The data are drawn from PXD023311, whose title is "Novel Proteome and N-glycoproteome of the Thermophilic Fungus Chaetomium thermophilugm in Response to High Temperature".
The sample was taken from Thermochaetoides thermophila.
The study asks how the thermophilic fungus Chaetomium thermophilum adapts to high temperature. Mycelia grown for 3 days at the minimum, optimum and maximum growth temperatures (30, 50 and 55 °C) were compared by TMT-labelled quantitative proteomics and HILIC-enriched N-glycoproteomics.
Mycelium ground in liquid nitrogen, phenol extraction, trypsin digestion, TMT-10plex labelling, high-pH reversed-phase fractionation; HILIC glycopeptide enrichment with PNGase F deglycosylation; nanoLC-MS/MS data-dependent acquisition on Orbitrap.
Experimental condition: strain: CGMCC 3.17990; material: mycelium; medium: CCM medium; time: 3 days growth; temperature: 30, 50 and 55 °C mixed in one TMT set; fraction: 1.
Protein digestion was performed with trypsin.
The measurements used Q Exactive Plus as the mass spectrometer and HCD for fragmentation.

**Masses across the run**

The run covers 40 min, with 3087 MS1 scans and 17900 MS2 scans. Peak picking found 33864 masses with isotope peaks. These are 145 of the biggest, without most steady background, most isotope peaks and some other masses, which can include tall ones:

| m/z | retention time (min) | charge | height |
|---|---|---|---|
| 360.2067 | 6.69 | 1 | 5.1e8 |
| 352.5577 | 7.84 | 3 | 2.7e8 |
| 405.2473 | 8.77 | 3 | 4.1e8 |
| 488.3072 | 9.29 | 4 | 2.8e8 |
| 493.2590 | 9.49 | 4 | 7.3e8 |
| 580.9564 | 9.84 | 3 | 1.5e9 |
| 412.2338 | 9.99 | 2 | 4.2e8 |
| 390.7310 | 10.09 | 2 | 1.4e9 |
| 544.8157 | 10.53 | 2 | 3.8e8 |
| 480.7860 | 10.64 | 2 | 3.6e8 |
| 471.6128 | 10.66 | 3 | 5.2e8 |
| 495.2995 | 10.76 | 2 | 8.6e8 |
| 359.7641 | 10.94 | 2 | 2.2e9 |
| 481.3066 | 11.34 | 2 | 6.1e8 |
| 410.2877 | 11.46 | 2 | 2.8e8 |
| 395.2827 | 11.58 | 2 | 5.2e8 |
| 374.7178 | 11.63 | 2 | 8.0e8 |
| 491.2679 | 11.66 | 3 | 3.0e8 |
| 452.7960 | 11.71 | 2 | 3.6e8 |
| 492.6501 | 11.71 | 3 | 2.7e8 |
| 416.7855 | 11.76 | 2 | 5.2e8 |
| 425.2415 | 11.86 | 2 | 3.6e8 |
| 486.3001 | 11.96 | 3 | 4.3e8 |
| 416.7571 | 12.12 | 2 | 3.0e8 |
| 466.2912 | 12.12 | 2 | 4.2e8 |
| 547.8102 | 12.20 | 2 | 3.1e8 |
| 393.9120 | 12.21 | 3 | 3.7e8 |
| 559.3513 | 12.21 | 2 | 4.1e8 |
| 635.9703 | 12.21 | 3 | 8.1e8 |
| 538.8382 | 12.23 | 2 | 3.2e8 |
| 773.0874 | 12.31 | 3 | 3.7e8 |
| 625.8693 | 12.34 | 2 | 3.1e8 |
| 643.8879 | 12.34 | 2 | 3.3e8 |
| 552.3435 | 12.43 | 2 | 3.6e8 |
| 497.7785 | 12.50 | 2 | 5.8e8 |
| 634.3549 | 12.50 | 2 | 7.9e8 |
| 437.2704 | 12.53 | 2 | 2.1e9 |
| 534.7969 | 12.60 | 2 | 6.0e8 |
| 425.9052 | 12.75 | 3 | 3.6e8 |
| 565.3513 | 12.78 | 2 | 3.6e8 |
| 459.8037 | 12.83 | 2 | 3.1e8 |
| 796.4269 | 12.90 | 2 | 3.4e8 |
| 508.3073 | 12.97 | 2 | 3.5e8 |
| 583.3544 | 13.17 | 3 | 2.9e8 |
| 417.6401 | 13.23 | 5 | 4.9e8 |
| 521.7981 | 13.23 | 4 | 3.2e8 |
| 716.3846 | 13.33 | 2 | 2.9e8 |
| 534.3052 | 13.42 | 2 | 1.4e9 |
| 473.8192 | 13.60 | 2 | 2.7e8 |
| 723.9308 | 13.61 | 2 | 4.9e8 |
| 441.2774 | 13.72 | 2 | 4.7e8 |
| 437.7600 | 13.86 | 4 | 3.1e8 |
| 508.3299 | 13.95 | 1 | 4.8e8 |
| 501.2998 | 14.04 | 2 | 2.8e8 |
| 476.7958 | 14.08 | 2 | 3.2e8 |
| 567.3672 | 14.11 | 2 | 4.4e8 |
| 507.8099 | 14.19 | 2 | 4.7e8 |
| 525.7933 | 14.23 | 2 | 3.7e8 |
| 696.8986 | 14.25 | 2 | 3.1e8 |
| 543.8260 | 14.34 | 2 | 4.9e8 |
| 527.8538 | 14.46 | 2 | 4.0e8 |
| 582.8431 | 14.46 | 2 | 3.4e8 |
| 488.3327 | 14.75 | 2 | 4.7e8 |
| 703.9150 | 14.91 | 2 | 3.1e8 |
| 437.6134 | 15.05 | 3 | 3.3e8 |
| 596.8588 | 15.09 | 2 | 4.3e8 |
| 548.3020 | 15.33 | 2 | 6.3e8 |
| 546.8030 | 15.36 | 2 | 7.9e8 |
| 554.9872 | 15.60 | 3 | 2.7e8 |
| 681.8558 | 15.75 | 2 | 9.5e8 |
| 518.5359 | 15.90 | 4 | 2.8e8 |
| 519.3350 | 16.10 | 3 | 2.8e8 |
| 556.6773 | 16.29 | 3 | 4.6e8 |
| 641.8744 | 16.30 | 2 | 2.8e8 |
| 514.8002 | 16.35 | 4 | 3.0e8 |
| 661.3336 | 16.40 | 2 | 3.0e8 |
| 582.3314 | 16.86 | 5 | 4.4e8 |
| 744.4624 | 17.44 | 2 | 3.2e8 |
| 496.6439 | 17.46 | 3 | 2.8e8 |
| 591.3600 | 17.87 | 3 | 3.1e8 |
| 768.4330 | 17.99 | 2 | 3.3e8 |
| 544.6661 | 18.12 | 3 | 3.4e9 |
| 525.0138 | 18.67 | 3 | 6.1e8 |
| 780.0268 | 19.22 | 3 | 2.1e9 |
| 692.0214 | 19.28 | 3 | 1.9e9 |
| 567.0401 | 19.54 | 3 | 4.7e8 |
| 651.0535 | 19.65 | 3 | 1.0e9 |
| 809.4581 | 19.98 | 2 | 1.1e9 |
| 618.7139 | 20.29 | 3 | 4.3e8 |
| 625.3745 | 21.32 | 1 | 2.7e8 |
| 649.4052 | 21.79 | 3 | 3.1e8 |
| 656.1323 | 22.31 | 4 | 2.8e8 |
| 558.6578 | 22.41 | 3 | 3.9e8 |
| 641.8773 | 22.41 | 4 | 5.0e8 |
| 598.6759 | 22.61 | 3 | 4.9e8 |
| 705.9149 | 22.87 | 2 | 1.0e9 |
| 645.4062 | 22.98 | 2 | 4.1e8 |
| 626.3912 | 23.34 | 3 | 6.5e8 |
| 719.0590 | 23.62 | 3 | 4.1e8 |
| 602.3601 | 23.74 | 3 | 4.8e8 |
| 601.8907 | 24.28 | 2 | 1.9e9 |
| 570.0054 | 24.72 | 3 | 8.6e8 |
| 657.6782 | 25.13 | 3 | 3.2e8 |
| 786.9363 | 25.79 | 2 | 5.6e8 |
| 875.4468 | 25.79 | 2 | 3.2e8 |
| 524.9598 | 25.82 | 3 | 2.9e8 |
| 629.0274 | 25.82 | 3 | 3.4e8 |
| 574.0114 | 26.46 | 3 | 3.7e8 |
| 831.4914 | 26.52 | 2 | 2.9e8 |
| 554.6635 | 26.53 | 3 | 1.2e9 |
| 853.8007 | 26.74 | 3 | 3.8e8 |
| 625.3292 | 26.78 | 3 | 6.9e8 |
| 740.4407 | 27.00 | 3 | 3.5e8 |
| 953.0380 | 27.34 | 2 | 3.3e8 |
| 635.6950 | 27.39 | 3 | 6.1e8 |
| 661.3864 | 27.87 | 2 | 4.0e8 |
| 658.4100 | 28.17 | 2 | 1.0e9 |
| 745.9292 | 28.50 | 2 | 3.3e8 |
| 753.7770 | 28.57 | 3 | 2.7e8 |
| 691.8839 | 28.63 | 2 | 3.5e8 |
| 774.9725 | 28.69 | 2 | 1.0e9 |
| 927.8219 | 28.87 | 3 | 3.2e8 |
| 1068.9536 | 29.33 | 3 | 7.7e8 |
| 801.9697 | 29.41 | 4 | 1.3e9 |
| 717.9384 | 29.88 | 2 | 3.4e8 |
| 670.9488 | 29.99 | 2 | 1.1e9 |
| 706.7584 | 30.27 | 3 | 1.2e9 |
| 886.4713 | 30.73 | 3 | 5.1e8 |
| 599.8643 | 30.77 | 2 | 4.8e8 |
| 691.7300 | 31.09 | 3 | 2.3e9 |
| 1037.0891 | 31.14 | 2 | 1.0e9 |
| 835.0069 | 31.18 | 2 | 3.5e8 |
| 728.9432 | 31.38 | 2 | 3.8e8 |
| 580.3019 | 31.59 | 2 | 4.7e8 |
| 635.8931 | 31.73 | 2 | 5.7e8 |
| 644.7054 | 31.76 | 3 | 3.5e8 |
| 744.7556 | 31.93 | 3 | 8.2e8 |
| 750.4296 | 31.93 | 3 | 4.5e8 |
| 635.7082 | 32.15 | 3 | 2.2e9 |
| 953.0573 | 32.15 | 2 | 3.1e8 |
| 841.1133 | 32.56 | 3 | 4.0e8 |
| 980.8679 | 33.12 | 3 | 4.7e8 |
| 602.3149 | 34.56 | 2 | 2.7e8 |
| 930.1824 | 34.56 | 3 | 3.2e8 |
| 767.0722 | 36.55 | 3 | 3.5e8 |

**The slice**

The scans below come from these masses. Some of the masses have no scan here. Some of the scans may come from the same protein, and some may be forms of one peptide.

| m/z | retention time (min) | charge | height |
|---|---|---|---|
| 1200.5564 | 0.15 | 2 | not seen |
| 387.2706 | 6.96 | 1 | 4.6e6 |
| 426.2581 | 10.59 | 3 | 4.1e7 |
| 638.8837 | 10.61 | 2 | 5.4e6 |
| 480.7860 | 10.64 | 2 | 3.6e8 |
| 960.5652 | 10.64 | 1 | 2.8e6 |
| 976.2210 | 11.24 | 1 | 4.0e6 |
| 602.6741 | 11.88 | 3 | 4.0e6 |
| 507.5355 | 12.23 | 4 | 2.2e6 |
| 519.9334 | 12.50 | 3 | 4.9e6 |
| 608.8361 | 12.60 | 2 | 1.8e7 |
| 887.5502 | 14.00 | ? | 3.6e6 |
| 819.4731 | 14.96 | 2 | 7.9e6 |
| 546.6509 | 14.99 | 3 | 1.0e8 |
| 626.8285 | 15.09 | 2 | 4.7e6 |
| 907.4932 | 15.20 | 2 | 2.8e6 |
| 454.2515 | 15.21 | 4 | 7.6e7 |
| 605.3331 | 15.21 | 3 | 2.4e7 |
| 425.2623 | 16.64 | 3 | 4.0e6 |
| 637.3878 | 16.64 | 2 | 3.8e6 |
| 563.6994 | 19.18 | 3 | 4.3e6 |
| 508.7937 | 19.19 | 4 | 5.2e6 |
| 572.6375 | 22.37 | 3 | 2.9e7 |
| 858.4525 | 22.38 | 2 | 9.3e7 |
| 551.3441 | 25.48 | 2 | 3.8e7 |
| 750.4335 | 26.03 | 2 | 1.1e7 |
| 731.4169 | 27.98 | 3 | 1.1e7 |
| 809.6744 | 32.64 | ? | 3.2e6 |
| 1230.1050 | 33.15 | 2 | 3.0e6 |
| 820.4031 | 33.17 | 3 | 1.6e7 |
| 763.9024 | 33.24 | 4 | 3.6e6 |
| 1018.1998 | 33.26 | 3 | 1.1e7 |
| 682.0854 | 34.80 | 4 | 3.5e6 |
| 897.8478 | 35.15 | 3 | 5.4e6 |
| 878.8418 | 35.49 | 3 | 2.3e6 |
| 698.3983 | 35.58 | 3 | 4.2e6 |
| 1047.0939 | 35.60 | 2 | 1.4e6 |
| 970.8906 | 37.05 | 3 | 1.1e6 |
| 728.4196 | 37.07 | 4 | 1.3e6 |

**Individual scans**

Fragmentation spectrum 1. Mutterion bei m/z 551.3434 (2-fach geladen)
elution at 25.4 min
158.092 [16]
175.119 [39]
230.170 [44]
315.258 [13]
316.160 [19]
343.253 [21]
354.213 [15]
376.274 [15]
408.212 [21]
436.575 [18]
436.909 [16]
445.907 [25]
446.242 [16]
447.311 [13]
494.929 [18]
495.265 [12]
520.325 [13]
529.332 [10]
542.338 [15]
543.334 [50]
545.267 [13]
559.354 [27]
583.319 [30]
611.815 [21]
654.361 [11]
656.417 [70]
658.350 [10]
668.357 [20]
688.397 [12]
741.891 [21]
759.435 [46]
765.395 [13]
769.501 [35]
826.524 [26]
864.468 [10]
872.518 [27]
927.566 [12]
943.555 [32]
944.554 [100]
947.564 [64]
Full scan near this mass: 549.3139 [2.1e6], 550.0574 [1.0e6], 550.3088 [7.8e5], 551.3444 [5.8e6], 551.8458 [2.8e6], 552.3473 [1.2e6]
Best match: [TMT6plex]-LAELIGTR
Est. probability: 0.99
Annotation: 158.092 = y1-NH3 | 175.119 = y1 | 230.170 = tag ion | 315.258 = a1 | 316.160 = y3-NH3 | 343.253 = b1 | 542.338 = parent-H2O²⁺ | 543.334 = b3 | 559.354 = y5 | 656.417 = b4 | 688.397 = y6 | 759.435 = y7 | 769.501 = b5 | 826.524 = b6 | 927.566 = b7

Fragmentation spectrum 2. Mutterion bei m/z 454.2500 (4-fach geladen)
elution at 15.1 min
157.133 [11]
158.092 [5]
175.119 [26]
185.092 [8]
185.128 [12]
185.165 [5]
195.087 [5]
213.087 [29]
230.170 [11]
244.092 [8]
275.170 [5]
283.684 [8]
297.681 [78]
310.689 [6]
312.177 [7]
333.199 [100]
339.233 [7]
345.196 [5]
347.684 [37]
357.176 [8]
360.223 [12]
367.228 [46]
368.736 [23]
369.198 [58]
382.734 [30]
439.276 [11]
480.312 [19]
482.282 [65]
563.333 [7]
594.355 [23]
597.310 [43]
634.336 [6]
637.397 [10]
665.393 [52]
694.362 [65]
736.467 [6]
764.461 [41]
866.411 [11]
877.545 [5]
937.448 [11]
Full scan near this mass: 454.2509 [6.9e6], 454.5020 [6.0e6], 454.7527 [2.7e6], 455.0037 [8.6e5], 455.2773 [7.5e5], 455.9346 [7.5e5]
Best match: [TMT6plex]-HINAVLAGDPDIGHR
Est. probability: 0.99
Annotation: 157.133 = int. LA-CO | 158.092 = y1-NH3 | 175.119 = y1 | 185.092 = int. DP-CO | 185.128 = int. LA | 195.087 = int. GH | 213.087 = int. DP | 230.170 = tag ion | 244.092 = int. AGD | 297.681 = b3²⁺ | 312.177 = y2 | 333.199 = b4²⁺ | 339.233 = a1 | 347.684 = y6²⁺ | 357.176 = int. LAGD | 367.228 = b1 | 369.198 = y3 | 382.734 = b5²⁺ | 439.276 = b6²⁺ | 480.312 = b2 | 482.282 = y4 | 594.355 = b3 | 597.310 = y5 | 637.397 = a4 | 665.393 = b4 | 694.362 = y6 | 736.467 = a5 | 764.461 = b5 | 866.411 = y8 | 877.545 = b6 | 937.448 = y9

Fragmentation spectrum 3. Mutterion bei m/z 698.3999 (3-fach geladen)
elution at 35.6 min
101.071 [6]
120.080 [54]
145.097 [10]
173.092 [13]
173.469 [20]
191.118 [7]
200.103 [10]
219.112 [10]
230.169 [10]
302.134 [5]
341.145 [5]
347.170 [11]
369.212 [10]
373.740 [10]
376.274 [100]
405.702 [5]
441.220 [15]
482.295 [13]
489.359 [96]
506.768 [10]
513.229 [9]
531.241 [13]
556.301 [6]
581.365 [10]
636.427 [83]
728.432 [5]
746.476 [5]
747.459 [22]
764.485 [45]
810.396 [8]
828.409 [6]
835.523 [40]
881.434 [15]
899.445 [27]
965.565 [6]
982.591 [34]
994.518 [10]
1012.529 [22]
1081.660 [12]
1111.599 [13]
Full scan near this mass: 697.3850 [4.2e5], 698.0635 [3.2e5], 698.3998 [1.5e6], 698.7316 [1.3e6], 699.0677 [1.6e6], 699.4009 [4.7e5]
Best match: TAEQTPLSALVFAQFIK[TMT6plex]
Est. probability: 0.99
Annotation: 101.071 = imm Q | 120.080 = imm F | 145.097 = a2 | 173.092 = b2 | 191.118 = int. FA-CO | 200.103 = int. AQ | 219.112 = int. FA | 230.169 = tag ion | 302.134 = b3 | 347.170 = int. FAQ | 369.212 = int. PLSA | 376.274 = y1 | 482.295 = int. PLSAL | 489.359 = y2 | 513.229 = b5-H2O | 531.241 = b5 | 581.365 = int. PLSALV | 636.427 = y3 | 746.476 = y4-H2O | 747.459 = y4-NH3 | 764.485 = y4 | 810.396 = b8-H2O | 828.409 = b8 | 835.523 = y5 | 881.434 = b9-H2O | 899.445 = b9 | 965.565 = y6-NH3 | 982.591 = y6 | 994.518 = b10-H2O | 1012.529 = b10 | 1081.660 = y7 | 1111.599 = b11

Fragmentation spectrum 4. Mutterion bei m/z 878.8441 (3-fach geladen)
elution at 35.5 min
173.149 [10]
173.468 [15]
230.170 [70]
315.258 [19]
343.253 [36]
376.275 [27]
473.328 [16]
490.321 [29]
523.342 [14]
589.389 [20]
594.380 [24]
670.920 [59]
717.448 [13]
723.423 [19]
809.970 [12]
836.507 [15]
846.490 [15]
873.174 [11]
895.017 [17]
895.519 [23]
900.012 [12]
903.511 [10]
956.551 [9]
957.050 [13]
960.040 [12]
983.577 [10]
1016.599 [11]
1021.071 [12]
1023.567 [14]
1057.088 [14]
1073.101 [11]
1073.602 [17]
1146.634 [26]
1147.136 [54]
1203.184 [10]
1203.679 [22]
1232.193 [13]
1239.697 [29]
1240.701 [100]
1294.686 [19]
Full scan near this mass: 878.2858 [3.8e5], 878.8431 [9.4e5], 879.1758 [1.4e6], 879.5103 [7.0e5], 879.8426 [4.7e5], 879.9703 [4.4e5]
Best match: [TMT6plex]-IFVQEGIYDK[TMT6plex]FLEAFK[TMT6plex]
Est. probability: 0.99
Annotation: 230.170 = tag ion | 315.258 = a1 | 343.253 = b1 | 376.275 = y1 | 490.321 = b2 | 523.342 = y2 | 589.389 = b3 | 594.380 = y3 | 670.920 = y7²⁺ | 717.448 = b4 | 723.423 = y4 | 809.970 = y9²⁺ | 836.507 = y5 | 846.490 = b5 | 873.174 = parent-NH3³⁺ | 895.017 = y11²⁺ | 895.519 = y11²⁺+i | 900.012 = b11²⁺ | 903.511 = b6 | 956.551 = b12²⁺ | 957.050 = b12²⁺+i | 983.577 = y6 | 1016.599 = b7 | 1021.071 = b13²⁺ | 1023.567 = y13²⁺ | 1073.101 = y14²⁺ | 1073.602 = y14²⁺+i | 1146.634 = y15²⁺ | 1147.136 = y15²⁺+i | 1294.686 = b9

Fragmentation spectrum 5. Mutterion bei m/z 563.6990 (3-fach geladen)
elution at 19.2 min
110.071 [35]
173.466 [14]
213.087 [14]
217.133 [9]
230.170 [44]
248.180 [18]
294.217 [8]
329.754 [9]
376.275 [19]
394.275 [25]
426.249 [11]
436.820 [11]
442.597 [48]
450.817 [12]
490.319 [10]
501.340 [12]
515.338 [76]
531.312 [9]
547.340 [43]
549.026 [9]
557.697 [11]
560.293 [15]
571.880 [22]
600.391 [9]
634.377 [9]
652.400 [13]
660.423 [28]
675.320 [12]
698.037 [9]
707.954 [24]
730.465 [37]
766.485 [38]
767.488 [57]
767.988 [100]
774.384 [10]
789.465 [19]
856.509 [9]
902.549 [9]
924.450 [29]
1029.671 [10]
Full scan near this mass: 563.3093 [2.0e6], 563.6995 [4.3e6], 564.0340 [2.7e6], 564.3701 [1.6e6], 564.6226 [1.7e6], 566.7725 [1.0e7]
Best match: unassigned

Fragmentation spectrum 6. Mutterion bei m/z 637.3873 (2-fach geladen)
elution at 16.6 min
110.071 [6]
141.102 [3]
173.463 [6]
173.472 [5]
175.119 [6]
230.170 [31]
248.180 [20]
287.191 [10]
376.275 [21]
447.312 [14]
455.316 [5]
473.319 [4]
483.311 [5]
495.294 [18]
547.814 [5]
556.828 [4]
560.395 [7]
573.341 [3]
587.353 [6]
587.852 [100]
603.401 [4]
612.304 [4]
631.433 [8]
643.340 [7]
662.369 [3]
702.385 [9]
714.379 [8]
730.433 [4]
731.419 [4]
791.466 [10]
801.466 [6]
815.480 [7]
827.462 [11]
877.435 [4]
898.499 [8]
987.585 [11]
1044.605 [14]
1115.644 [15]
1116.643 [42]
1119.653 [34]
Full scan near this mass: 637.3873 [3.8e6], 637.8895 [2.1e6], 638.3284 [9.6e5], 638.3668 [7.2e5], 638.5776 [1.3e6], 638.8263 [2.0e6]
Best match: [TMT6plex]-GPVC[Carbamidomethyl]AIAK[TMT6plex]
Est. probability: 0.99
Annotation: 230.170 = tag ion | 287.191 = b1 | 376.275 = y1 | 447.312 = y2 | 455.316 = a3 | 483.311 = b3 | 560.395 = y3 | 631.433 = y4 | 643.340 = b4 | 714.379 = b5 | 791.466 = y5 | 827.462 = b6 | 898.499 = b7 | 987.585 = y7

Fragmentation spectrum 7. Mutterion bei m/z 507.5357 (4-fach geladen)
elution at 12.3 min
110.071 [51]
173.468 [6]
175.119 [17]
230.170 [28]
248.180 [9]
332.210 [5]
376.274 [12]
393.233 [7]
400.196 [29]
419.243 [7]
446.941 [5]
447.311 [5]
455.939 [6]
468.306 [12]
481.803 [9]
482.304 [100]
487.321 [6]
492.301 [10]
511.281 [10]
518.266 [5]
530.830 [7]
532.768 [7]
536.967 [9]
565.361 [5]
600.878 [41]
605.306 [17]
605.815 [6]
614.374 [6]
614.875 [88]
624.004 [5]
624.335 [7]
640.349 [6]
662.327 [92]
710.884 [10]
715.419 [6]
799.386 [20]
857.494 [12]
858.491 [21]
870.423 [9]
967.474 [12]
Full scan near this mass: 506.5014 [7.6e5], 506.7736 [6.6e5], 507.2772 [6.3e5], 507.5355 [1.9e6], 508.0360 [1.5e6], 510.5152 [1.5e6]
Best match: [TMT6plex]-YVNK[TMT6plex]PPAHGGEMLR
Est. probability: 0.99
Annotation: 110.071 = imm H | 175.119 = y1 | 230.170 = tag ion | 393.233 = b1 | 400.196 = y7²⁺ | 419.243 = y3 | 455.939 = b8³⁺ | 482.304 = b4²⁺ | 492.301 = b2 | 530.830 = b5²⁺ | 532.768 = y10²⁺ | 536.967 = b11³⁺ | 605.306 = y5 | 614.875 = b7²⁺ | 662.327 = y6 | 799.386 = y7 | 870.423 = y8 | 967.474 = y9

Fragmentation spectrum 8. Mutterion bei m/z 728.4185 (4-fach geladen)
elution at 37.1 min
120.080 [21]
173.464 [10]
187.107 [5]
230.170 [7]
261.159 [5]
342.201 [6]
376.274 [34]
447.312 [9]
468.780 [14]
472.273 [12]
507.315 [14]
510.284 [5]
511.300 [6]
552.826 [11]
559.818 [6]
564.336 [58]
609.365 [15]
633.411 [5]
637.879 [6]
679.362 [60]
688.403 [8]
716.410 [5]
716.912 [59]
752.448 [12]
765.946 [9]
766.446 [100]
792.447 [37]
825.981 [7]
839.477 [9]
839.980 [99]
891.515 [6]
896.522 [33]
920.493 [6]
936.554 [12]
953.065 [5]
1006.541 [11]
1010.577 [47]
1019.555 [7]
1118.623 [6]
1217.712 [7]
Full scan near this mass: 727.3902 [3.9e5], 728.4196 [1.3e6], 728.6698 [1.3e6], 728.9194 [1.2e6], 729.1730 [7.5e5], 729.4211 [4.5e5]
Best match: [TMT6plex]-SFK[TMT6plex]DPAIGTGVFLLDVLN[Deamidated]GMK[TMT6plex]
Est. probability: 0.99
Annotation: 120.080 = imm F | 230.170 = tag ion | 261.159 = int. FL | 342.201 = int. LLD | 376.274 = y1 | 468.780 = b4²⁺ | 507.315 = y2 | 552.826 = b6²⁺ | 564.336 = y3 | 609.365 = b7²⁺ | 637.879 = b8²⁺ | 679.362 = y4 | 688.403 = b9²⁺ | 716.912 = b10²⁺ | 766.446 = b11²⁺ | 792.447 = y5 | 839.980 = b12²⁺ | 891.515 = y6 | 896.522 = b13²⁺ | 936.554 = b4 | 953.065 = b14²⁺ | 1006.541 = y7 | 1010.577 = b15²⁺

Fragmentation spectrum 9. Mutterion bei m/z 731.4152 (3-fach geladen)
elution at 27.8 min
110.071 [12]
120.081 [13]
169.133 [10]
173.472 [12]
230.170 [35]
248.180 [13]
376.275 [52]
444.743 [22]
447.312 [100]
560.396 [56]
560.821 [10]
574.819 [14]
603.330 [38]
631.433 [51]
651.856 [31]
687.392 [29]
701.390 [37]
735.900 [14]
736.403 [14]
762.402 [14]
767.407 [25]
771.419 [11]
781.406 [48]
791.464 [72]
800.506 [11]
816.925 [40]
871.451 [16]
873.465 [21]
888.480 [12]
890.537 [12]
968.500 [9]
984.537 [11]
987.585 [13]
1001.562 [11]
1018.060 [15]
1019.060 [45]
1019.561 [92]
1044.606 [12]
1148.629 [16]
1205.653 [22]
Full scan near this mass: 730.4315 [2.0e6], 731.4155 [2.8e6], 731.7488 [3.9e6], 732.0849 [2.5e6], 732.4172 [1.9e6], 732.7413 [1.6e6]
Relative to scan 6, the neutral mass is about 918.46 Da heavier. The peaks in common include scan 6's y1, y2, y3, y4, y5 and y7. Moved by the same mass: that scan's b1 to 1205.653 (b8 here).
Best match: [TMT6plex]-IMREEIFGPVC[Carbamidomethyl]AIAK[TMT6plex]
Est. probability: 0.99
Annotation: 120.081 = imm F | 230.170 = tag ion | 376.275 = y1 | 444.743 = b5²⁺ | 447.312 = y2 | 560.396 = y3 | 574.819 = b7²⁺ | 603.330 = b8²⁺ | 631.433 = y4 | 651.856 = b9²⁺ | 701.390 = b10²⁺ | 781.406 = b11²⁺ | 791.464 = y5 | 816.925 = b12²⁺ | 871.451 = b5-NH3 | 873.465 = b13²⁺ | 888.480 = b5 | 890.537 = y6 | 984.537 = b6-NH3 | 987.585 = y7 | 1001.562 = b6 | 1044.606 = y8 | 1148.629 = b7 | 1205.653 = b8

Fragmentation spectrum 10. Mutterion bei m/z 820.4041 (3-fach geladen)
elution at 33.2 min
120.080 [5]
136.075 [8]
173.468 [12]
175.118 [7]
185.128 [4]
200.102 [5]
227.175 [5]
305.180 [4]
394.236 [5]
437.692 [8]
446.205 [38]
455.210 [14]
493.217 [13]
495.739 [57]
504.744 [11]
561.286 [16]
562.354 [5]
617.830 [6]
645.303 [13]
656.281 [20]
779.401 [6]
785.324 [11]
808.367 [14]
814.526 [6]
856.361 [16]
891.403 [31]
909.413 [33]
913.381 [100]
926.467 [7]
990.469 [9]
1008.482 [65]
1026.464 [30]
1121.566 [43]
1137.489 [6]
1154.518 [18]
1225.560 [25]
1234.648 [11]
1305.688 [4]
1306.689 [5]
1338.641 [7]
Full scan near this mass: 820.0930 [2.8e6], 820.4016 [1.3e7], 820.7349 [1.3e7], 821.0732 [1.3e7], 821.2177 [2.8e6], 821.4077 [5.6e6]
Best match: [TMT6plex]-DGENYTVLLAQIGAEYGC[Carbamidomethyl]TR
Est. probability: 0.99
Annotation: 136.075 = imm Y | 175.118 = y1 | 185.128 = int. LA | 200.102 = int. AQ | 227.175 = int. LL | 493.217 = y4 | 645.303 = b4 | 656.281 = y5 | 785.324 = y6 | 808.367 = b5 | 856.361 = y7 | 891.403 = b6-H2O | 909.413 = b6 | 913.381 = y8 | 990.469 = b7-H2O | 1008.482 = b7 | 1026.464 = y9 | 1121.566 = b8 | 1137.489 = y10-NH3 | 1154.518 = y10 | 1225.560 = y11 | 1234.648 = b9 | 1305.688 = b10 | 1306.689 = b10+i | 1338.641 = y12

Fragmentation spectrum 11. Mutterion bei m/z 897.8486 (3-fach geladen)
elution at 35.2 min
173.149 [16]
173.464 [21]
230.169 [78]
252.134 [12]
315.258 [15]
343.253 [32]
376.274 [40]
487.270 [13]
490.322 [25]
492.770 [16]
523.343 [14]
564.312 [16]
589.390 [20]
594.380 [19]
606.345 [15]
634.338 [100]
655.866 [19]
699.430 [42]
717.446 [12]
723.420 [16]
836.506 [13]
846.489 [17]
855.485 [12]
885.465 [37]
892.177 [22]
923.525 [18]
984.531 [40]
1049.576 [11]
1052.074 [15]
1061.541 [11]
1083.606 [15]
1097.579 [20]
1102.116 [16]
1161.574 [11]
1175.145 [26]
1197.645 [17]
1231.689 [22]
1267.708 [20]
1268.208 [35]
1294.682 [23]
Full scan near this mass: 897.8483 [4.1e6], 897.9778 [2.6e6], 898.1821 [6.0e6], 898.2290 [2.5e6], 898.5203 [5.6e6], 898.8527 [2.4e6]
Best match: no reliable match

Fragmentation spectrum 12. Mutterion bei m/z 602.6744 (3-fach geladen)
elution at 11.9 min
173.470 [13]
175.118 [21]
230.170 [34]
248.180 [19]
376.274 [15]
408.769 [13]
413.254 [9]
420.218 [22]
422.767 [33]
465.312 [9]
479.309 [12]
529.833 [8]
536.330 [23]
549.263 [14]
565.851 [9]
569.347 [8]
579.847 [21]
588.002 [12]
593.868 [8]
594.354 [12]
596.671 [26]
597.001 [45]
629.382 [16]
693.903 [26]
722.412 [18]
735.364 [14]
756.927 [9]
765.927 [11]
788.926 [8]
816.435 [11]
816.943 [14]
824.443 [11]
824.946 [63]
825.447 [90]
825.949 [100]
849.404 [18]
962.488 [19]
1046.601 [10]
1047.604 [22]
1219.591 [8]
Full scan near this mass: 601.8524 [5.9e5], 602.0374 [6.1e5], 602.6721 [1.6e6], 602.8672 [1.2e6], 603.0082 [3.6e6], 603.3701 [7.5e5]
Best match: [TMT6plex]-K[TMT6plex]QELNSVEGSTR
Est. probability: 0.99
Annotation: 175.118 = y1 | 230.170 = tag ion | 420.218 = y4 | 422.767 = b3²⁺ | 479.309 = b4²⁺ | 536.330 = b5²⁺ | 549.263 = y5 | 579.847 = b6²⁺ | 596.671 = parent-H2O³⁺ | 597.001 = parent-NH3³⁺ | 629.382 = b7²⁺ | 693.903 = b8²⁺ | 722.412 = b9²⁺ | 735.364 = y7 | 756.927 = b10-H2O²⁺ | 765.927 = b10²⁺ | 849.404 = y8 | 962.488 = y9 | 1219.591 = y11

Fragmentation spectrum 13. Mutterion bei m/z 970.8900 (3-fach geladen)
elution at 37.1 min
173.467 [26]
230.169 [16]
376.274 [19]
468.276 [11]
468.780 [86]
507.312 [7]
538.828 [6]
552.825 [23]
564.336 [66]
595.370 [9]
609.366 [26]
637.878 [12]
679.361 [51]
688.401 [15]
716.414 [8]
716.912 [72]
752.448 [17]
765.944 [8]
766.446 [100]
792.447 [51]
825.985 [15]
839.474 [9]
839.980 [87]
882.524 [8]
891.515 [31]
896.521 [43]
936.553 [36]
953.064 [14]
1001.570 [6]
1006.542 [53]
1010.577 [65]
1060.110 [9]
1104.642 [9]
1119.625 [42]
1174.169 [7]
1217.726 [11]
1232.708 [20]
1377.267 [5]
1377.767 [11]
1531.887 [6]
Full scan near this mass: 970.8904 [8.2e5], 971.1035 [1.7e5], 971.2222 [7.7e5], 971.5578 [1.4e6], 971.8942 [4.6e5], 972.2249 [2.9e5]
Same neutral mass as scan 8, at another charge and at about the same time. Shared peaks include scan 8's b15²⁺, y1, y2, y3, y4, y5, y6 and y7.
Best match: [TMT6plex]-SFK[TMT6plex]DPAIGTGVFLLDVLN[Deamidated]GMK[TMT6plex]
Est. probability: 0.99
Annotation: 230.169 = tag ion | 376.274 = y1 | 468.780 = b4²⁺ | 507.312 = y2 | 552.825 = b6²⁺ | 564.336 = y3 | 609.366 = b7²⁺ | 637.878 = b8²⁺ | 679.361 = y4 | 688.401 = b9²⁺ | 716.912 = b10²⁺ | 766.446 = b11²⁺ | 792.447 = y5 | 839.980 = b12²⁺ | 891.515 = y6 | 896.521 = b13²⁺ | 936.553 = b4 | 953.064 = b14²⁺ | 1001.570 = b15-H2O²⁺ | 1006.542 = y7 | 1010.577 = b15²⁺ | 1060.110 = b16²⁺ | 1104.642 = b6 | 1119.625 = y8 | 1174.169 = b18²⁺ | 1217.726 = b7 | 1232.708 = y9 | 1531.887 = b11

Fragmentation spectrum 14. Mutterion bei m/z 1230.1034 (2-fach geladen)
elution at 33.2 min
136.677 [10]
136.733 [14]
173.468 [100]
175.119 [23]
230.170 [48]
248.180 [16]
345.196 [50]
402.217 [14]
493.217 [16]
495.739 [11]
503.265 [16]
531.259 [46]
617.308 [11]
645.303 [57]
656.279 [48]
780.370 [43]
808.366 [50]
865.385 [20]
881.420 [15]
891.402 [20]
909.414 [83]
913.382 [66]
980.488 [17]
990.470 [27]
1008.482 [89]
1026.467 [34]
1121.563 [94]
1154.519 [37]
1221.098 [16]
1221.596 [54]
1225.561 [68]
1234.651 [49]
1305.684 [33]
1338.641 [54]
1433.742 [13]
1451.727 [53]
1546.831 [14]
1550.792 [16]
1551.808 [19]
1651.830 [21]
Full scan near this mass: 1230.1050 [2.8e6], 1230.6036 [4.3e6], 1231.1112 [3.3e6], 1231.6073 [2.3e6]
Same neutral mass as scan 10, in a different charge state and at about the same time. The peaks in common include scan 10's y1, y4, y5, y8, y9, y10, y11 and y12.
Best match: [TMT6plex]-DGENYTVLLAQIGAEYGC[Carbamidomethyl]TR
Est. probability: 0.99
Annotation: 175.119 = y1 | 230.170 = tag ion | 345.196 = b1 | 402.217 = b2 | 493.217 = y4 | 503.265 = a3 | 531.259 = b3 | 617.308 = a4 | 645.303 = b4 | 656.279 = y5 | 780.370 = a5 | 808.366 = b5 | 881.420 = a6 | 891.402 = b6-H2O | 909.414 = b6 | 913.382 = y8 | 980.488 = a7 | 990.470 = b7-H2O | 1008.482 = b7 | 1026.467 = y9 | 1121.563 = b8 | 1154.519 = y10 | 1221.098 = parent-H2O²⁺ | 1221.596 = parent-NH3²⁺ | 1225.561 = y11 | 1234.651 = b9 | 1305.684 = b10 | 1338.641 = y12 | 1433.742 = b11 | 1451.727 = y13 | 1546.831 = b12 | 1550.792 = y14 | 1551.808 = y14+i | 1651.830 = y15

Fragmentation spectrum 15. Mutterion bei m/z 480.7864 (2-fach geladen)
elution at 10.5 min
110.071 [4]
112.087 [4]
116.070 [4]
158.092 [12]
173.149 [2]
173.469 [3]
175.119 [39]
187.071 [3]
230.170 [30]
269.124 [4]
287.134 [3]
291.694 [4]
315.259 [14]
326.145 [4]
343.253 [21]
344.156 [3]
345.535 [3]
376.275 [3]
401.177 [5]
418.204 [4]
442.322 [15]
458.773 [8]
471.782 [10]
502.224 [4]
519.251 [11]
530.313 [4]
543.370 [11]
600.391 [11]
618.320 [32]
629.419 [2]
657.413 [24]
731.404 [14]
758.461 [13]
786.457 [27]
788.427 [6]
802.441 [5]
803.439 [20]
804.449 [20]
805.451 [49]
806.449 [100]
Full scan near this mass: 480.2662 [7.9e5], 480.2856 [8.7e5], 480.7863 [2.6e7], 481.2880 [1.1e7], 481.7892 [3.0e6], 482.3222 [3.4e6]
Best match: [TMT6plex]-IVTGGER
Est. probability: 0.99
Annotation: 112.087 = imm R-NH3 | 158.092 = y1-NH3 | 175.119 = y1 | 187.071 = int. GE | 230.170 = tag ion | 287.134 = y2-NH3 | 315.259 = a1 | 343.253 = b1 | 344.156 = y3-NH3 | 401.177 = y4-NH3 | 418.204 = y4 | 442.322 = b2 | 471.782 = parent-H2O²⁺ | 502.224 = y5-NH3 | 519.251 = y5 | 543.370 = b3 | 600.391 = b4 | 618.320 = y6 | 629.419 = a5 | 657.413 = b5 | 758.461 = a6 | 786.457 = b6

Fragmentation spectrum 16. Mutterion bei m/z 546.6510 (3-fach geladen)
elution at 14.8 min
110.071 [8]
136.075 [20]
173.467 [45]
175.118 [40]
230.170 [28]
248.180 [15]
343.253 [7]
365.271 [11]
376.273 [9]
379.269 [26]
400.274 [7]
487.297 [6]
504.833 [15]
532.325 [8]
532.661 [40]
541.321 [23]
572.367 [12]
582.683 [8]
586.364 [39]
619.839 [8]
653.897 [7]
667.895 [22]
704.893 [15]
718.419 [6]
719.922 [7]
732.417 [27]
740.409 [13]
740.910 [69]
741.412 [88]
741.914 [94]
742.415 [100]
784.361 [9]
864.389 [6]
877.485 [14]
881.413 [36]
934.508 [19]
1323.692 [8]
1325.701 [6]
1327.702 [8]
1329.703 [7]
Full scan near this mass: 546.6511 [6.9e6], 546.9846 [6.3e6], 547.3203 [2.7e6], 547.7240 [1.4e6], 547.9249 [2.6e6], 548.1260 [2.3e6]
Best match: [TMT6plex]-GIK[TMT6plex]PPGYYER
Est. probability: 0.99
Annotation: 136.075 = imm Y | 175.118 = y1 | 230.170 = tag ion | 379.269 = b3²⁺ | 400.274 = b2 | 504.833 = b6²⁺ | 586.364 = b7²⁺ | 619.839 = y8²⁺ | 667.895 = b8²⁺ | 732.417 = b9²⁺ | 784.361 = y6 | 864.389 = y7-NH3 | 881.413 = y7

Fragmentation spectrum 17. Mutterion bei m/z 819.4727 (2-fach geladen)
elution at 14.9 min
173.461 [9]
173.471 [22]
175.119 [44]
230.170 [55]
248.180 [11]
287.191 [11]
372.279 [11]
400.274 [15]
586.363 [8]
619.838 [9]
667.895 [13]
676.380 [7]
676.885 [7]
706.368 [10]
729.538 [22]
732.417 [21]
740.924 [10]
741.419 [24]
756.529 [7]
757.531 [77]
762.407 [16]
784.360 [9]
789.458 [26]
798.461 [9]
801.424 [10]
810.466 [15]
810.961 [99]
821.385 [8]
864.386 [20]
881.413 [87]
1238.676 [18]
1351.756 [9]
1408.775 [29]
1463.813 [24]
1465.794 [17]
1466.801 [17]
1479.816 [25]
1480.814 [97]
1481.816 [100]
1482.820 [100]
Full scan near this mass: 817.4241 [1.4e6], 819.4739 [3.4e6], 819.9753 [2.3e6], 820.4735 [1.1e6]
The same neutral mass as scan 16, in a different charge state and at about the same time. Shared peaks include that scan's b2, b7²⁺, b8²⁺, b9²⁺, y1, y6, y7 and y8²⁺.
Best match: [TMT6plex]-GIK[TMT6plex]PPGYYER
Est. probability: 0.99
Annotation: 175.119 = y1 | 230.170 = tag ion | 287.191 = b1 | 372.279 = a2 | 400.274 = b2 | 586.363 = b7²⁺ | 619.838 = y8²⁺ | 667.895 = b8²⁺ | 676.380 = y9²⁺ | 676.885 = y9²⁺+i | 729.538 = a3 | 732.417 = b9²⁺ | 757.531 = b3 | 784.360 = y6 | 810.466 = parent-H2O²⁺ | 810.961 = parent-NH3²⁺ | 864.386 = y7-NH3 | 881.413 = y7 | 1238.676 = y8 | 1351.756 = y9 | 1463.813 = b9

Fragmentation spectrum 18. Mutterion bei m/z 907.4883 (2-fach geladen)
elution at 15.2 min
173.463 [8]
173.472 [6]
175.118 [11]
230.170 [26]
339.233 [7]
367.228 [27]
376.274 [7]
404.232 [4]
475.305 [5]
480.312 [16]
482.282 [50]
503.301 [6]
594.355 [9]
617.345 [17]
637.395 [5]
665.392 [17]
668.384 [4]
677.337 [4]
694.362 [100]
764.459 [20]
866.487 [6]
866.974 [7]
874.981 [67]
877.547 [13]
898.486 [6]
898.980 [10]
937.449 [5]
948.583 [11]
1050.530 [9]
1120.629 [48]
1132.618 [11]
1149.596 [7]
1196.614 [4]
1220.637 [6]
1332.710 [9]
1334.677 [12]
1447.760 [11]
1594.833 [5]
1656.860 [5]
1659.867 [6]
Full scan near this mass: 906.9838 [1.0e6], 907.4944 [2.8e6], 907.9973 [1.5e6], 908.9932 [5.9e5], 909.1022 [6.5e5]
Same neutral mass as scan 2, in a different charge state and at about the same time. Shared peaks include that scan's b3, b4, b5, b6, y1, y4, y6 and y9.
Best match: [TMT6plex]-HINAVLAGDPDIGHR
Est. probability: 0.90
Annotation: 175.118 = y1 | 230.170 = tag ion | 339.233 = a1 | 367.228 = b1 | 480.312 = b2 | 482.282 = y4 | 503.301 = b8²⁺ | 594.355 = b3 | 637.395 = a4 | 665.392 = b4 | 677.337 = y6-NH3 | 694.362 = y6 | 764.459 = b5 | 877.547 = b6 | 898.486 = parent-H2O²⁺ | 898.980 = parent-NH3²⁺ | 937.449 = y9 | 948.583 = b7 | 1050.530 = y10 | 1120.629 = b9 | 1149.596 = y11 | 1220.637 = y12 | 1332.710 = b11 | 1334.677 = y13 | 1447.760 = y14

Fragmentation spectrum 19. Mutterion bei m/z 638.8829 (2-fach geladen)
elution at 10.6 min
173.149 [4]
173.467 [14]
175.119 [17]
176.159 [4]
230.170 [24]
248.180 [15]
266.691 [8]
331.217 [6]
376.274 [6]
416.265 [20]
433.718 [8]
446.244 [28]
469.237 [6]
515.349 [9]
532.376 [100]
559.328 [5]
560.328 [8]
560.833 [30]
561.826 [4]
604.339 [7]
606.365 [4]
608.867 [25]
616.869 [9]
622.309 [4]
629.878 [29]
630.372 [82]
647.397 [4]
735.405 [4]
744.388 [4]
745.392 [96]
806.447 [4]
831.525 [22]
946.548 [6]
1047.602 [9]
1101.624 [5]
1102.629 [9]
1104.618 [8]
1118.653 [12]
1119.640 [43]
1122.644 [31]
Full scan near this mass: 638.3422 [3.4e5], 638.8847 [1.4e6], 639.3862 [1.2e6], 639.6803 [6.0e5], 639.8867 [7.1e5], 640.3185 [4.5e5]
Best match: [TMT6plex]-TDLADK[TMT6plex]R
Est. probability: 0.99
Annotation: 175.119 = y1 | 230.170 = tag ion | 331.217 = b1 | 416.265 = y5²⁺ | 446.244 = b2 | 515.349 = y2-NH3 | 532.376 = y2 | 559.328 = b3 | 629.878 = parent-H2O²⁺ | 647.397 = y3 | 745.392 = b5 | 831.525 = y5 | 946.548 = y6

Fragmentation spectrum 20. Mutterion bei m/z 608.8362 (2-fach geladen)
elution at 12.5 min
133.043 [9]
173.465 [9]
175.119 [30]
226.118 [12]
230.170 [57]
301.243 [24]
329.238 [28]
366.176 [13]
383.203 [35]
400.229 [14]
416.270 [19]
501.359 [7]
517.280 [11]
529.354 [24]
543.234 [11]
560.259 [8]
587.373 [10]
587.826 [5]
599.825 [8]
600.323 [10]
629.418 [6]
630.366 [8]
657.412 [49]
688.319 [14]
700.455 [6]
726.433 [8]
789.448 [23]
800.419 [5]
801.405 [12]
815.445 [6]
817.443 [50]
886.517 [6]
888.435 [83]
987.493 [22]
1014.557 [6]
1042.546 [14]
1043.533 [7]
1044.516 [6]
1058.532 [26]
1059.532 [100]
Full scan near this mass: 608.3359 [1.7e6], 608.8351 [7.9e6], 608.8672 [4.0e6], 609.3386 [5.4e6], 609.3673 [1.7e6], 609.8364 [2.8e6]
Best match: [TMT6plex]-VSIQC[Carbamidomethyl]PQR
Est. probability: 0.99
Annotation: 133.043 = imm C(cam) | 175.119 = y1 | 226.118 = int. PQ | 230.170 = tag ion | 301.243 = a1 | 329.238 = b1 | 383.203 = y3-NH3 | 400.229 = y3 | 416.270 = b2 | 501.359 = a3 | 529.354 = b3 | 543.234 = y4-NH3 | 560.259 = y4 | 599.825 = parent-H2O²⁺ | 600.323 = parent-NH3²⁺ | 629.418 = a4 | 657.412 = b4 | 688.319 = y5 | 789.448 = a5 | 800.419 = b5-NH3 | 801.405 = y6 | 817.443 = b5 | 888.435 = y7 | 1014.557 = a7 | 1042.546 = b7
Probably mixed in: [TMT6plex]-TGEIGGPK[TMT6plex]/2 at m/z 608.87, with 517.280 = b3 | 587.373 = y4 | 630.366 = b4 | 700.455 = y5 | 886.517 = y7

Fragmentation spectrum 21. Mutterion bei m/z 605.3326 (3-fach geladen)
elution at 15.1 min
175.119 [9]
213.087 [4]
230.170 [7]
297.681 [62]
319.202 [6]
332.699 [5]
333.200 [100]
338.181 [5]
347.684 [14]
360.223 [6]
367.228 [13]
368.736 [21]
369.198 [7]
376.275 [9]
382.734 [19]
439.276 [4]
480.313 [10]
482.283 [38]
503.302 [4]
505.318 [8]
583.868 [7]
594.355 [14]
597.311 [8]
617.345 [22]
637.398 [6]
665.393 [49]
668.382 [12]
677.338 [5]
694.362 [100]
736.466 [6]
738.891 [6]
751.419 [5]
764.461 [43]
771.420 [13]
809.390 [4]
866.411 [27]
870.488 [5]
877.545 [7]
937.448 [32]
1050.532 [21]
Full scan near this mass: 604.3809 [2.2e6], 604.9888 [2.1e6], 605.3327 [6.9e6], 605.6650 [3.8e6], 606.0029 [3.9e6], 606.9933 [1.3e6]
The same neutral mass as scan 2, at another charge and at about the same time. Recurring here: that scan's y1, y3, y4, y5, y6, y6²⁺, y8 and y9.
Best match: [TMT6plex]-HINAVLAGDPDIGHR
Est. probability: 0.99
Annotation: 175.119 = y1 | 213.087 = int. DP | 230.170 = tag ion | 297.681 = b3²⁺ | 333.200 = b4²⁺ | 347.684 = y6²⁺ | 367.228 = b1 | 369.198 = y3 | 382.734 = b5²⁺ | 439.276 = b6²⁺ | 480.313 = b2 | 482.283 = y4 | 503.302 = b8²⁺ | 594.355 = b3 | 597.311 = y5 | 637.398 = a4 | 665.393 = b4 | 677.338 = y6-NH3 | 694.362 = y6 | 736.466 = a5 | 764.461 = b5 | 809.390 = y7 | 866.411 = y8 | 877.545 = b6 | 937.448 = y9 | 1050.532 = y10

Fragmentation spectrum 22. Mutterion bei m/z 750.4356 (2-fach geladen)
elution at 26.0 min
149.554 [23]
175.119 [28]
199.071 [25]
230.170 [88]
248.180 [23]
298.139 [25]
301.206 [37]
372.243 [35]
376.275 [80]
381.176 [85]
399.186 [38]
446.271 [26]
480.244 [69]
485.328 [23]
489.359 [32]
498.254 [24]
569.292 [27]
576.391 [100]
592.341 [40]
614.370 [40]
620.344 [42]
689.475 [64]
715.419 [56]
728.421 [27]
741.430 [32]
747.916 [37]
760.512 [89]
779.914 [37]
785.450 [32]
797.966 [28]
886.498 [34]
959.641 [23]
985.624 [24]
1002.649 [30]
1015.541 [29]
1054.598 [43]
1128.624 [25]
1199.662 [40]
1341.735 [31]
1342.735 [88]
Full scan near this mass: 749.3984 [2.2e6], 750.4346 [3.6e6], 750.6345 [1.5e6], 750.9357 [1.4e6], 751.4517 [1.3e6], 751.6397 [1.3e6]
Best match: [TMT6plex]-AALETPLELASR
Est. probability: 0.99
Annotation: 175.119 = y1 | 230.170 = tag ion | 301.206 = b1 | 372.243 = b2 | 446.271 = y4 | 485.328 = b3 | 614.370 = b4 | 715.419 = b5 | 741.430 = parent-H2O²⁺ | 785.450 = y7 | 886.498 = y8 | 1015.541 = y9 | 1054.598 = b8 | 1128.624 = y10 | 1199.662 = y11

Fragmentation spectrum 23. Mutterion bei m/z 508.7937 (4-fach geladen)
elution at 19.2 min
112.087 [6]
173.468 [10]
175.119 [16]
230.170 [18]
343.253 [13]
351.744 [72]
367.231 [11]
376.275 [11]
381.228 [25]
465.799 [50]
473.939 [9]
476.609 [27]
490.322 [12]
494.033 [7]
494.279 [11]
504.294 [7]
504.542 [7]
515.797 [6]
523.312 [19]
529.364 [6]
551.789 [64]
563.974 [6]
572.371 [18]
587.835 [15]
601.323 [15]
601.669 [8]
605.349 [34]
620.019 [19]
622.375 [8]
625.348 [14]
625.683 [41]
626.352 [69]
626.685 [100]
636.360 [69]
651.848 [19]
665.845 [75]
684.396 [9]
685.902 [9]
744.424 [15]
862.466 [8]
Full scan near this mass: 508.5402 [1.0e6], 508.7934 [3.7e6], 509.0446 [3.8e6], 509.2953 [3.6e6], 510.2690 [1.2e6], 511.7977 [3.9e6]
Best match: [TMT6plex]-IFDRPEDVEIGK[TMT6plex]R
Est. probability: 0.99
Annotation: 112.087 = imm R-NH3 | 175.119 = y1 | 230.170 = tag ion | 343.253 = b1 | 351.744 = y4²⁺ | 381.228 = b4²⁺ | 465.799 = y6²⁺ | 476.609 = y10³⁺ | 490.322 = b2 | 494.279 = b6²⁺ | 504.294 = parent-H2O⁴⁺ | 504.542 = parent-NH3⁴⁺ | 523.312 = y7²⁺ | 551.789 = b7²⁺ | 563.974 = y12³⁺ | 572.371 = y3-NH3 | 587.835 = y8²⁺ | 601.323 = b8²⁺ | 605.349 = b3 | 620.019 = b12³⁺ | 636.360 = y9²⁺ | 665.845 = b9²⁺ | 744.424 = b4-NH3

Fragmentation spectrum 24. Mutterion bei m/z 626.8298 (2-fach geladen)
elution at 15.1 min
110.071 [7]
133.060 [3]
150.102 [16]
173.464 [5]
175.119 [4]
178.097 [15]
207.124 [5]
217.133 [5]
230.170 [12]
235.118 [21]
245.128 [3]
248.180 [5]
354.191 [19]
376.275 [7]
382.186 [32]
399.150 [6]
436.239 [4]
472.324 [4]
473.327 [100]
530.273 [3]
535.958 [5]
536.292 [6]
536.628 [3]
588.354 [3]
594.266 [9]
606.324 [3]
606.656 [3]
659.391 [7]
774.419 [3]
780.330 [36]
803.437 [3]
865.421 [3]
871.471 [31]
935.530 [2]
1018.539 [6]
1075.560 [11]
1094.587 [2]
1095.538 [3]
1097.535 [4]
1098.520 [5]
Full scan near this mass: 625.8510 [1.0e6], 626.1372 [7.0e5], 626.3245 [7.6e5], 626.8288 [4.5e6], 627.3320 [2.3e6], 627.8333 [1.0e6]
Best match: unassigned

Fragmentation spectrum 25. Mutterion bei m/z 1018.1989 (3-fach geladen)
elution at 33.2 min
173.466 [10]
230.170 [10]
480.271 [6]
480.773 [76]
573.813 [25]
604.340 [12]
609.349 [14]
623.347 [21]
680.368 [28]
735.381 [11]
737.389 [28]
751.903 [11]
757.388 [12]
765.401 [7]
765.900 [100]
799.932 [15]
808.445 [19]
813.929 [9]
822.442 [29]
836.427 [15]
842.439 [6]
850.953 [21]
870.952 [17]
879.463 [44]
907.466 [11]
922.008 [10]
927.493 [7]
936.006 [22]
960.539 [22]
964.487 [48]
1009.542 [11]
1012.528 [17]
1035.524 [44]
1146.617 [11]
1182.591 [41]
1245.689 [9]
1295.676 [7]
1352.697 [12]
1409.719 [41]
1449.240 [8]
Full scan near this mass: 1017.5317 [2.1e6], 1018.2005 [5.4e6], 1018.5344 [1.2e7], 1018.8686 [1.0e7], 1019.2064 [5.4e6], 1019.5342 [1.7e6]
Best match: [TMT6plex]-EK[TMT6plex]EDWVNNGIGGLFAGATMGLTTGR
Est. probability: 0.99
Annotation: 230.170 = tag ion | 480.773 = b4²⁺ | 573.813 = b5²⁺ | 604.340 = y6 | 623.347 = b6²⁺ | 680.368 = b7²⁺ | 735.381 = y7 | 737.389 = b8²⁺ | 757.388 = b9-NH3²⁺ | 765.900 = b9²⁺ | 813.929 = b10-NH3²⁺ | 822.442 = b10²⁺ | 836.427 = y8 | 842.439 = b11-NH3²⁺ | 850.953 = b11²⁺ | 870.952 = b12-NH3²⁺ | 879.463 = b12²⁺ | 907.466 = y9 | 927.493 = b13-NH3²⁺ | 936.006 = b13²⁺ | 960.539 = b4 | 964.487 = y10 | 1009.542 = b14²⁺ | 1012.528 = parent-NH3³⁺ | 1035.524 = y11 | 1146.617 = b5 | 1182.591 = y12 | 1245.689 = b6 | 1295.676 = y13 | 1352.697 = y14 | 1409.719 = y15

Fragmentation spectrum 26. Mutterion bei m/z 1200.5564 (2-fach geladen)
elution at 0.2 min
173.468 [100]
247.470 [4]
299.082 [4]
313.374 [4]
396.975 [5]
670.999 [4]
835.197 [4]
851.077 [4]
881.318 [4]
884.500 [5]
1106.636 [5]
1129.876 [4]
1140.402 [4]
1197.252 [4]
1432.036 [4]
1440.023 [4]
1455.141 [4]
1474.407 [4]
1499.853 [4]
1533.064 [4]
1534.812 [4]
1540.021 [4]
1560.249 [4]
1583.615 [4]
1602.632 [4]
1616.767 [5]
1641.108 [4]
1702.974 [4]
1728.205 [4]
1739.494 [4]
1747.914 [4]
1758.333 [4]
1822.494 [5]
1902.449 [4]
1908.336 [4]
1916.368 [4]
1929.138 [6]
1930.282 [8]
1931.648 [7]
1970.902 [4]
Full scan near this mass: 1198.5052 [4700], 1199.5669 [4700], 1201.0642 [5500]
Best match: no peptide assigned

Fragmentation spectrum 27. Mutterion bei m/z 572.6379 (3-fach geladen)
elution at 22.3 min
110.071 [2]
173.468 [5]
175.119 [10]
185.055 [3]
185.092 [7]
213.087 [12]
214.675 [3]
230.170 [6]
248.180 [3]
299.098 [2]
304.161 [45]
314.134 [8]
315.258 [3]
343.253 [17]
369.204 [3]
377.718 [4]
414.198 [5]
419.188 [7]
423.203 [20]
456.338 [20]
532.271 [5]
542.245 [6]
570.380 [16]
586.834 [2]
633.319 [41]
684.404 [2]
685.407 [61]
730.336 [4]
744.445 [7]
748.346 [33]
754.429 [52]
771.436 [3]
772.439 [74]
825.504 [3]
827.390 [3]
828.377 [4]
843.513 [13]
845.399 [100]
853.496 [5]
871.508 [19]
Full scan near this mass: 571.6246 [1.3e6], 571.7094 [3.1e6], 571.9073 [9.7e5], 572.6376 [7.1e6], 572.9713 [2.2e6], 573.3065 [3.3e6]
Best match: [TMT6plex]-LINDSVPDTIDER
Est. probability: 0.99
Annotation: 175.119 = y1 | 185.092 = int. PD-CO | 213.087 = int. PD | 230.170 = tag ion | 304.161 = y2 | 314.134 = int. PDT | 315.258 = a1 | 343.253 = b1 | 414.198 = y7-H2O²⁺ | 419.188 = y3 | 423.203 = y7²⁺ | 456.338 = b2 | 532.271 = y4 | 542.245 = int. PDTID | 570.380 = b3 | 633.319 = y5 | 685.407 = b4 | 730.336 = y6-H2O | 744.445 = a5 | 748.346 = y6 | 754.429 = b5-H2O | 772.439 = b5 | 827.390 = y7-H2O | 828.377 = y7-NH3 | 843.513 = a6 | 845.399 = y7 | 853.496 = b6-H2O | 871.508 = b6

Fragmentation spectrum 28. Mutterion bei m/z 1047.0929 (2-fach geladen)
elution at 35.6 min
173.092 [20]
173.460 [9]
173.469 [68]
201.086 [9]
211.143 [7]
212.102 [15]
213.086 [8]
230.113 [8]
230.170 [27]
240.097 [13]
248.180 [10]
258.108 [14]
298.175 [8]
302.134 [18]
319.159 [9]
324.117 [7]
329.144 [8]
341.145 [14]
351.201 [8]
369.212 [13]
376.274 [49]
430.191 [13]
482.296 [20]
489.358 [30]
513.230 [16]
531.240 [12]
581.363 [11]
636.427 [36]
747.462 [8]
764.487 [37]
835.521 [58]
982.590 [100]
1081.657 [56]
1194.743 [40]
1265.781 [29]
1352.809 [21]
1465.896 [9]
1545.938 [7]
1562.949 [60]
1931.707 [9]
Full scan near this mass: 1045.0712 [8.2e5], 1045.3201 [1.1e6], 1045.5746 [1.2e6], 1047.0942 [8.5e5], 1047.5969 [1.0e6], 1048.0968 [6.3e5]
Same neutral mass as scan 3, at another charge and at about the same time. The peaks in common include that scan's b5, y1, y2, y3, y4, y5, y6 and y7.
Best match: TAEQTPLSALVFAQFIK[TMT6plex]
Est. probability: 0.99
Annotation: 173.092 = b2 | 201.086 = int. AE | 211.143 = int. PL | 212.102 = int. QT-H2O | 230.113 = int. QT | 230.170 = tag ion | 240.097 = int. EQ-H2O | 258.108 = int. EQ | 298.175 = int. PLS | 302.134 = b3 | 329.144 = int. AEQ | 369.212 = int. PLSA | 376.274 = y1 | 430.191 = b4 | 482.296 = int. PLSAL | 489.358 = y2 | 513.230 = b5-H2O | 531.240 = b5 | 581.363 = int. PLSALV | 636.427 = y3 | 747.462 = y4-NH3 | 764.487 = y4 | 835.521 = y5 | 982.590 = y6 | 1081.657 = y7 | 1194.743 = y8 | 1265.781 = y9 | 1352.809 = y10 | 1465.896 = y11 | 1562.949 = y12

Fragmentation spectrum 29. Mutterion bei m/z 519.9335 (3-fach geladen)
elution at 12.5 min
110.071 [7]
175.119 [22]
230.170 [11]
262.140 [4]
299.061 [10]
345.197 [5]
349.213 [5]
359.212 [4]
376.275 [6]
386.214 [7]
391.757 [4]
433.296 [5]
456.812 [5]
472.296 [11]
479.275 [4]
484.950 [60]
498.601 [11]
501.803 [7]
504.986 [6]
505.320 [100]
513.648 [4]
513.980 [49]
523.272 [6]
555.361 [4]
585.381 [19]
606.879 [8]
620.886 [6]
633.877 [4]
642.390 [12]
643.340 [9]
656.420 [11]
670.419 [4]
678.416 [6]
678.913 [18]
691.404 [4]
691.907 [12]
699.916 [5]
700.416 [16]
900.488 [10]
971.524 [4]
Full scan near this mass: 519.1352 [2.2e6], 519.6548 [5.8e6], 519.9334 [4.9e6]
Best match: [TMT6plex]-ELLAEDAHM[Oxidation]QR
Est. probability: 0.99
Annotation: 110.071 = imm H | 175.119 = y1 | 230.170 = tag ion | 359.212 = b1 | 386.214 = y3-CH4SO | 472.296 = b2 | 498.601 = parent-CH4SO³⁺ | 523.272 = y4-CH4SO | 585.381 = b3 | 656.420 = b4 | 900.488 = b6 | 971.524 = b7

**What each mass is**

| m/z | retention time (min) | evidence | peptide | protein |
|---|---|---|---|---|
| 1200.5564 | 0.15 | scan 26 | unlabelled | - |
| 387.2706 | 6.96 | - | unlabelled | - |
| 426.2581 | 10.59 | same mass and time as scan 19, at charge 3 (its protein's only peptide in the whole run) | [TMT6plex]-TDLADK[TMT6plex]R | Putative GTP-binding protein (G0S496) (rests on one peptide) |
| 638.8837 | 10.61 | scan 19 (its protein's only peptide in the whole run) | [TMT6plex]-TDLADK[TMT6plex]R | Putative GTP-binding protein (G0S496) (rests on one peptide) |
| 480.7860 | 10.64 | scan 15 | [TMT6plex]-IVTGGER | aldehyde dehydrogenase (NAD(+)) (G0RYG1) |
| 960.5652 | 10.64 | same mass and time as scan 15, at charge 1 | [TMT6plex]-IVTGGER | aldehyde dehydrogenase (NAD(+)) (G0RYG1) |
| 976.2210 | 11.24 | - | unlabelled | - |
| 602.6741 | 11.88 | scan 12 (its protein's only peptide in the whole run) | [TMT6plex]-K[TMT6plex]QELNSVEGSTR | Histone demethylase (H3-trimethyl-K4 specific)-like protein (G0S765) (rests on one peptide) |
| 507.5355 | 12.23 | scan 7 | [TMT6plex]-YVNK[TMT6plex]PPAHGGEMLR | Fimbrin (G0S9B9) |
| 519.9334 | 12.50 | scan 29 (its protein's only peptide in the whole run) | [TMT6plex]-ELLAEDAHM[Oxidation]QR | UPF0045 protein ECM15-like protein (G0S5M4) (rests on one peptide) |
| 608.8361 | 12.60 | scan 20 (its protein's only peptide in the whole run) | [TMT6plex]-VSIQC[Carbamidomethyl]PQR | D-2-hydroxyglutarate dehydrogenase, mitochondrial (G0SHF5) (rests on one peptide) |
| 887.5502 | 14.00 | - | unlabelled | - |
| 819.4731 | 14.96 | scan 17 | [TMT6plex]-GIK[TMT6plex]PPGYYER | NADH-ubiquinone oxidoreductase-like protein (G0S2B3) |
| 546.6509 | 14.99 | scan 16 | [TMT6plex]-GIK[TMT6plex]PPGYYER | NADH-ubiquinone oxidoreductase-like protein (G0S2B3) |
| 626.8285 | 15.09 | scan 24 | unlabelled | - |
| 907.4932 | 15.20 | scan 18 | [TMT6plex]-HINAVLAGDPDIGHR | Fimbrin (G0S9B9) |
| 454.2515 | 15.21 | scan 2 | [TMT6plex]-HINAVLAGDPDIGHR | Fimbrin (G0S9B9) |
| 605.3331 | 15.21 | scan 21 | [TMT6plex]-HINAVLAGDPDIGHR | Fimbrin (G0S9B9) |
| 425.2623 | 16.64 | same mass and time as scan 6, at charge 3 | [TMT6plex]-GPVC[Carbamidomethyl]AIAK[TMT6plex] | aldehyde dehydrogenase (NAD(+)) (G0RYG1) |
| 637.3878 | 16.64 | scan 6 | [TMT6plex]-GPVC[Carbamidomethyl]AIAK[TMT6plex] | aldehyde dehydrogenase (NAD(+)) (G0RYG1) |
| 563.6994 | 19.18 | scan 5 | unlabelled | - |
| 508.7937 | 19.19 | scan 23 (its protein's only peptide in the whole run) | [TMT6plex]-IFDRPEDVEIGK[TMT6plex]R | alpha-1,2-Mannosidase (G0S2A6) (rests on one peptide) |
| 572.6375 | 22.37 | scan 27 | [TMT6plex]-LINDSVPDTIDER | Fimbrin (G0S9B9) |
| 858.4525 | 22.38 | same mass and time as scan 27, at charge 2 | [TMT6plex]-LINDSVPDTIDER | Fimbrin (G0S9B9) |
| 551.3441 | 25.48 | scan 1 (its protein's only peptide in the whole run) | [TMT6plex]-LAELIGTR | Phosphotransferase (G0SCG9) (rests on one peptide) |
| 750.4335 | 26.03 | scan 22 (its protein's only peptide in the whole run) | [TMT6plex]-AALETPLELASR | O-methyltransferase-like protein (G0S8Q5) (rests on one peptide) |
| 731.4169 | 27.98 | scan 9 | [TMT6plex]-IMREEIFGPVC[Carbamidomethyl]AIAK[TMT6plex] | aldehyde dehydrogenase (NAD(+)) (G0RYG1) |
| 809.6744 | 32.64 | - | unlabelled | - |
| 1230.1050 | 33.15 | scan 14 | [TMT6plex]-DGENYTVLLAQIGAEYGC[Carbamidomethyl]TR | Fimbrin (G0S9B9) |
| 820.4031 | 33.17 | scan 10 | [TMT6plex]-DGENYTVLLAQIGAEYGC[Carbamidomethyl]TR | Fimbrin (G0S9B9) |
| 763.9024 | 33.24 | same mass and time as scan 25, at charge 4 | [TMT6plex]-EK[TMT6plex]EDWVNNGIGGLFAGATMGLTTGR | NADH-ubiquinone oxidoreductase-like protein (G0S2B3) |
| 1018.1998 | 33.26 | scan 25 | [TMT6plex]-EK[TMT6plex]EDWVNNGIGGLFAGATMGLTTGR | NADH-ubiquinone oxidoreductase-like protein (G0S2B3) |
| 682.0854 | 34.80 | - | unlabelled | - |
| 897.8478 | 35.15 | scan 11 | unlabelled | - |
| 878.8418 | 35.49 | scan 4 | [TMT6plex]-IFVQEGIYDK[TMT6plex]FLEAFK[TMT6plex] | aldehyde dehydrogenase (NAD(+)) (G0RYG1) |
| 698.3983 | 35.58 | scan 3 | TAEQTPLSALVFAQFIK[TMT6plex] | aldehyde dehydrogenase (NAD(+)) (G0RYG1) |
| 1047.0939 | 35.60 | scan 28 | TAEQTPLSALVFAQFIK[TMT6plex] | aldehyde dehydrogenase (NAD(+)) (G0RYG1) |
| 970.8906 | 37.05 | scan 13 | [TMT6plex]-SFK[TMT6plex]DPAIGTGVFLLDVLN[Deamidated]GMK[TMT6plex] | Fimbrin (G0S9B9) |
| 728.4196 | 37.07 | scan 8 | [TMT6plex]-SFK[TMT6plex]DPAIGTGVFLLDVLN[Deamidated]GMK[TMT6plex] | Fimbrin (G0S9B9) |

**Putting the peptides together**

- Scans 2, 7, 8, 10, 13, 14, 18, 21 and 27: 5 peptides of Fimbrin (CTHT_0045270, G0S9B9, Chaetomium thermophilum). These scans cover residues 148-162, 185-197, 320-339, 461-474 and 563-583 of its 651 residues.
- Scans 3, 4, 6, 9, 15 and 28: 5 peptides of aldehyde dehydrogenase (NAD(+)) (CTHT_0006570, G0RYG1, Chaetomium thermophilum). These scans cover residues 283-299, 398-413, 457-463 and 485-499 of its 590 residues.
- Scans 16, 17 and 25: 2 peptides of NADH-ubiquinone oxidoreductase-like protein (CTHT_0016630, G0S2B3, Chaetomium thermophilum). These scans cover residues 81-105 and 167-176 of its 199 residues.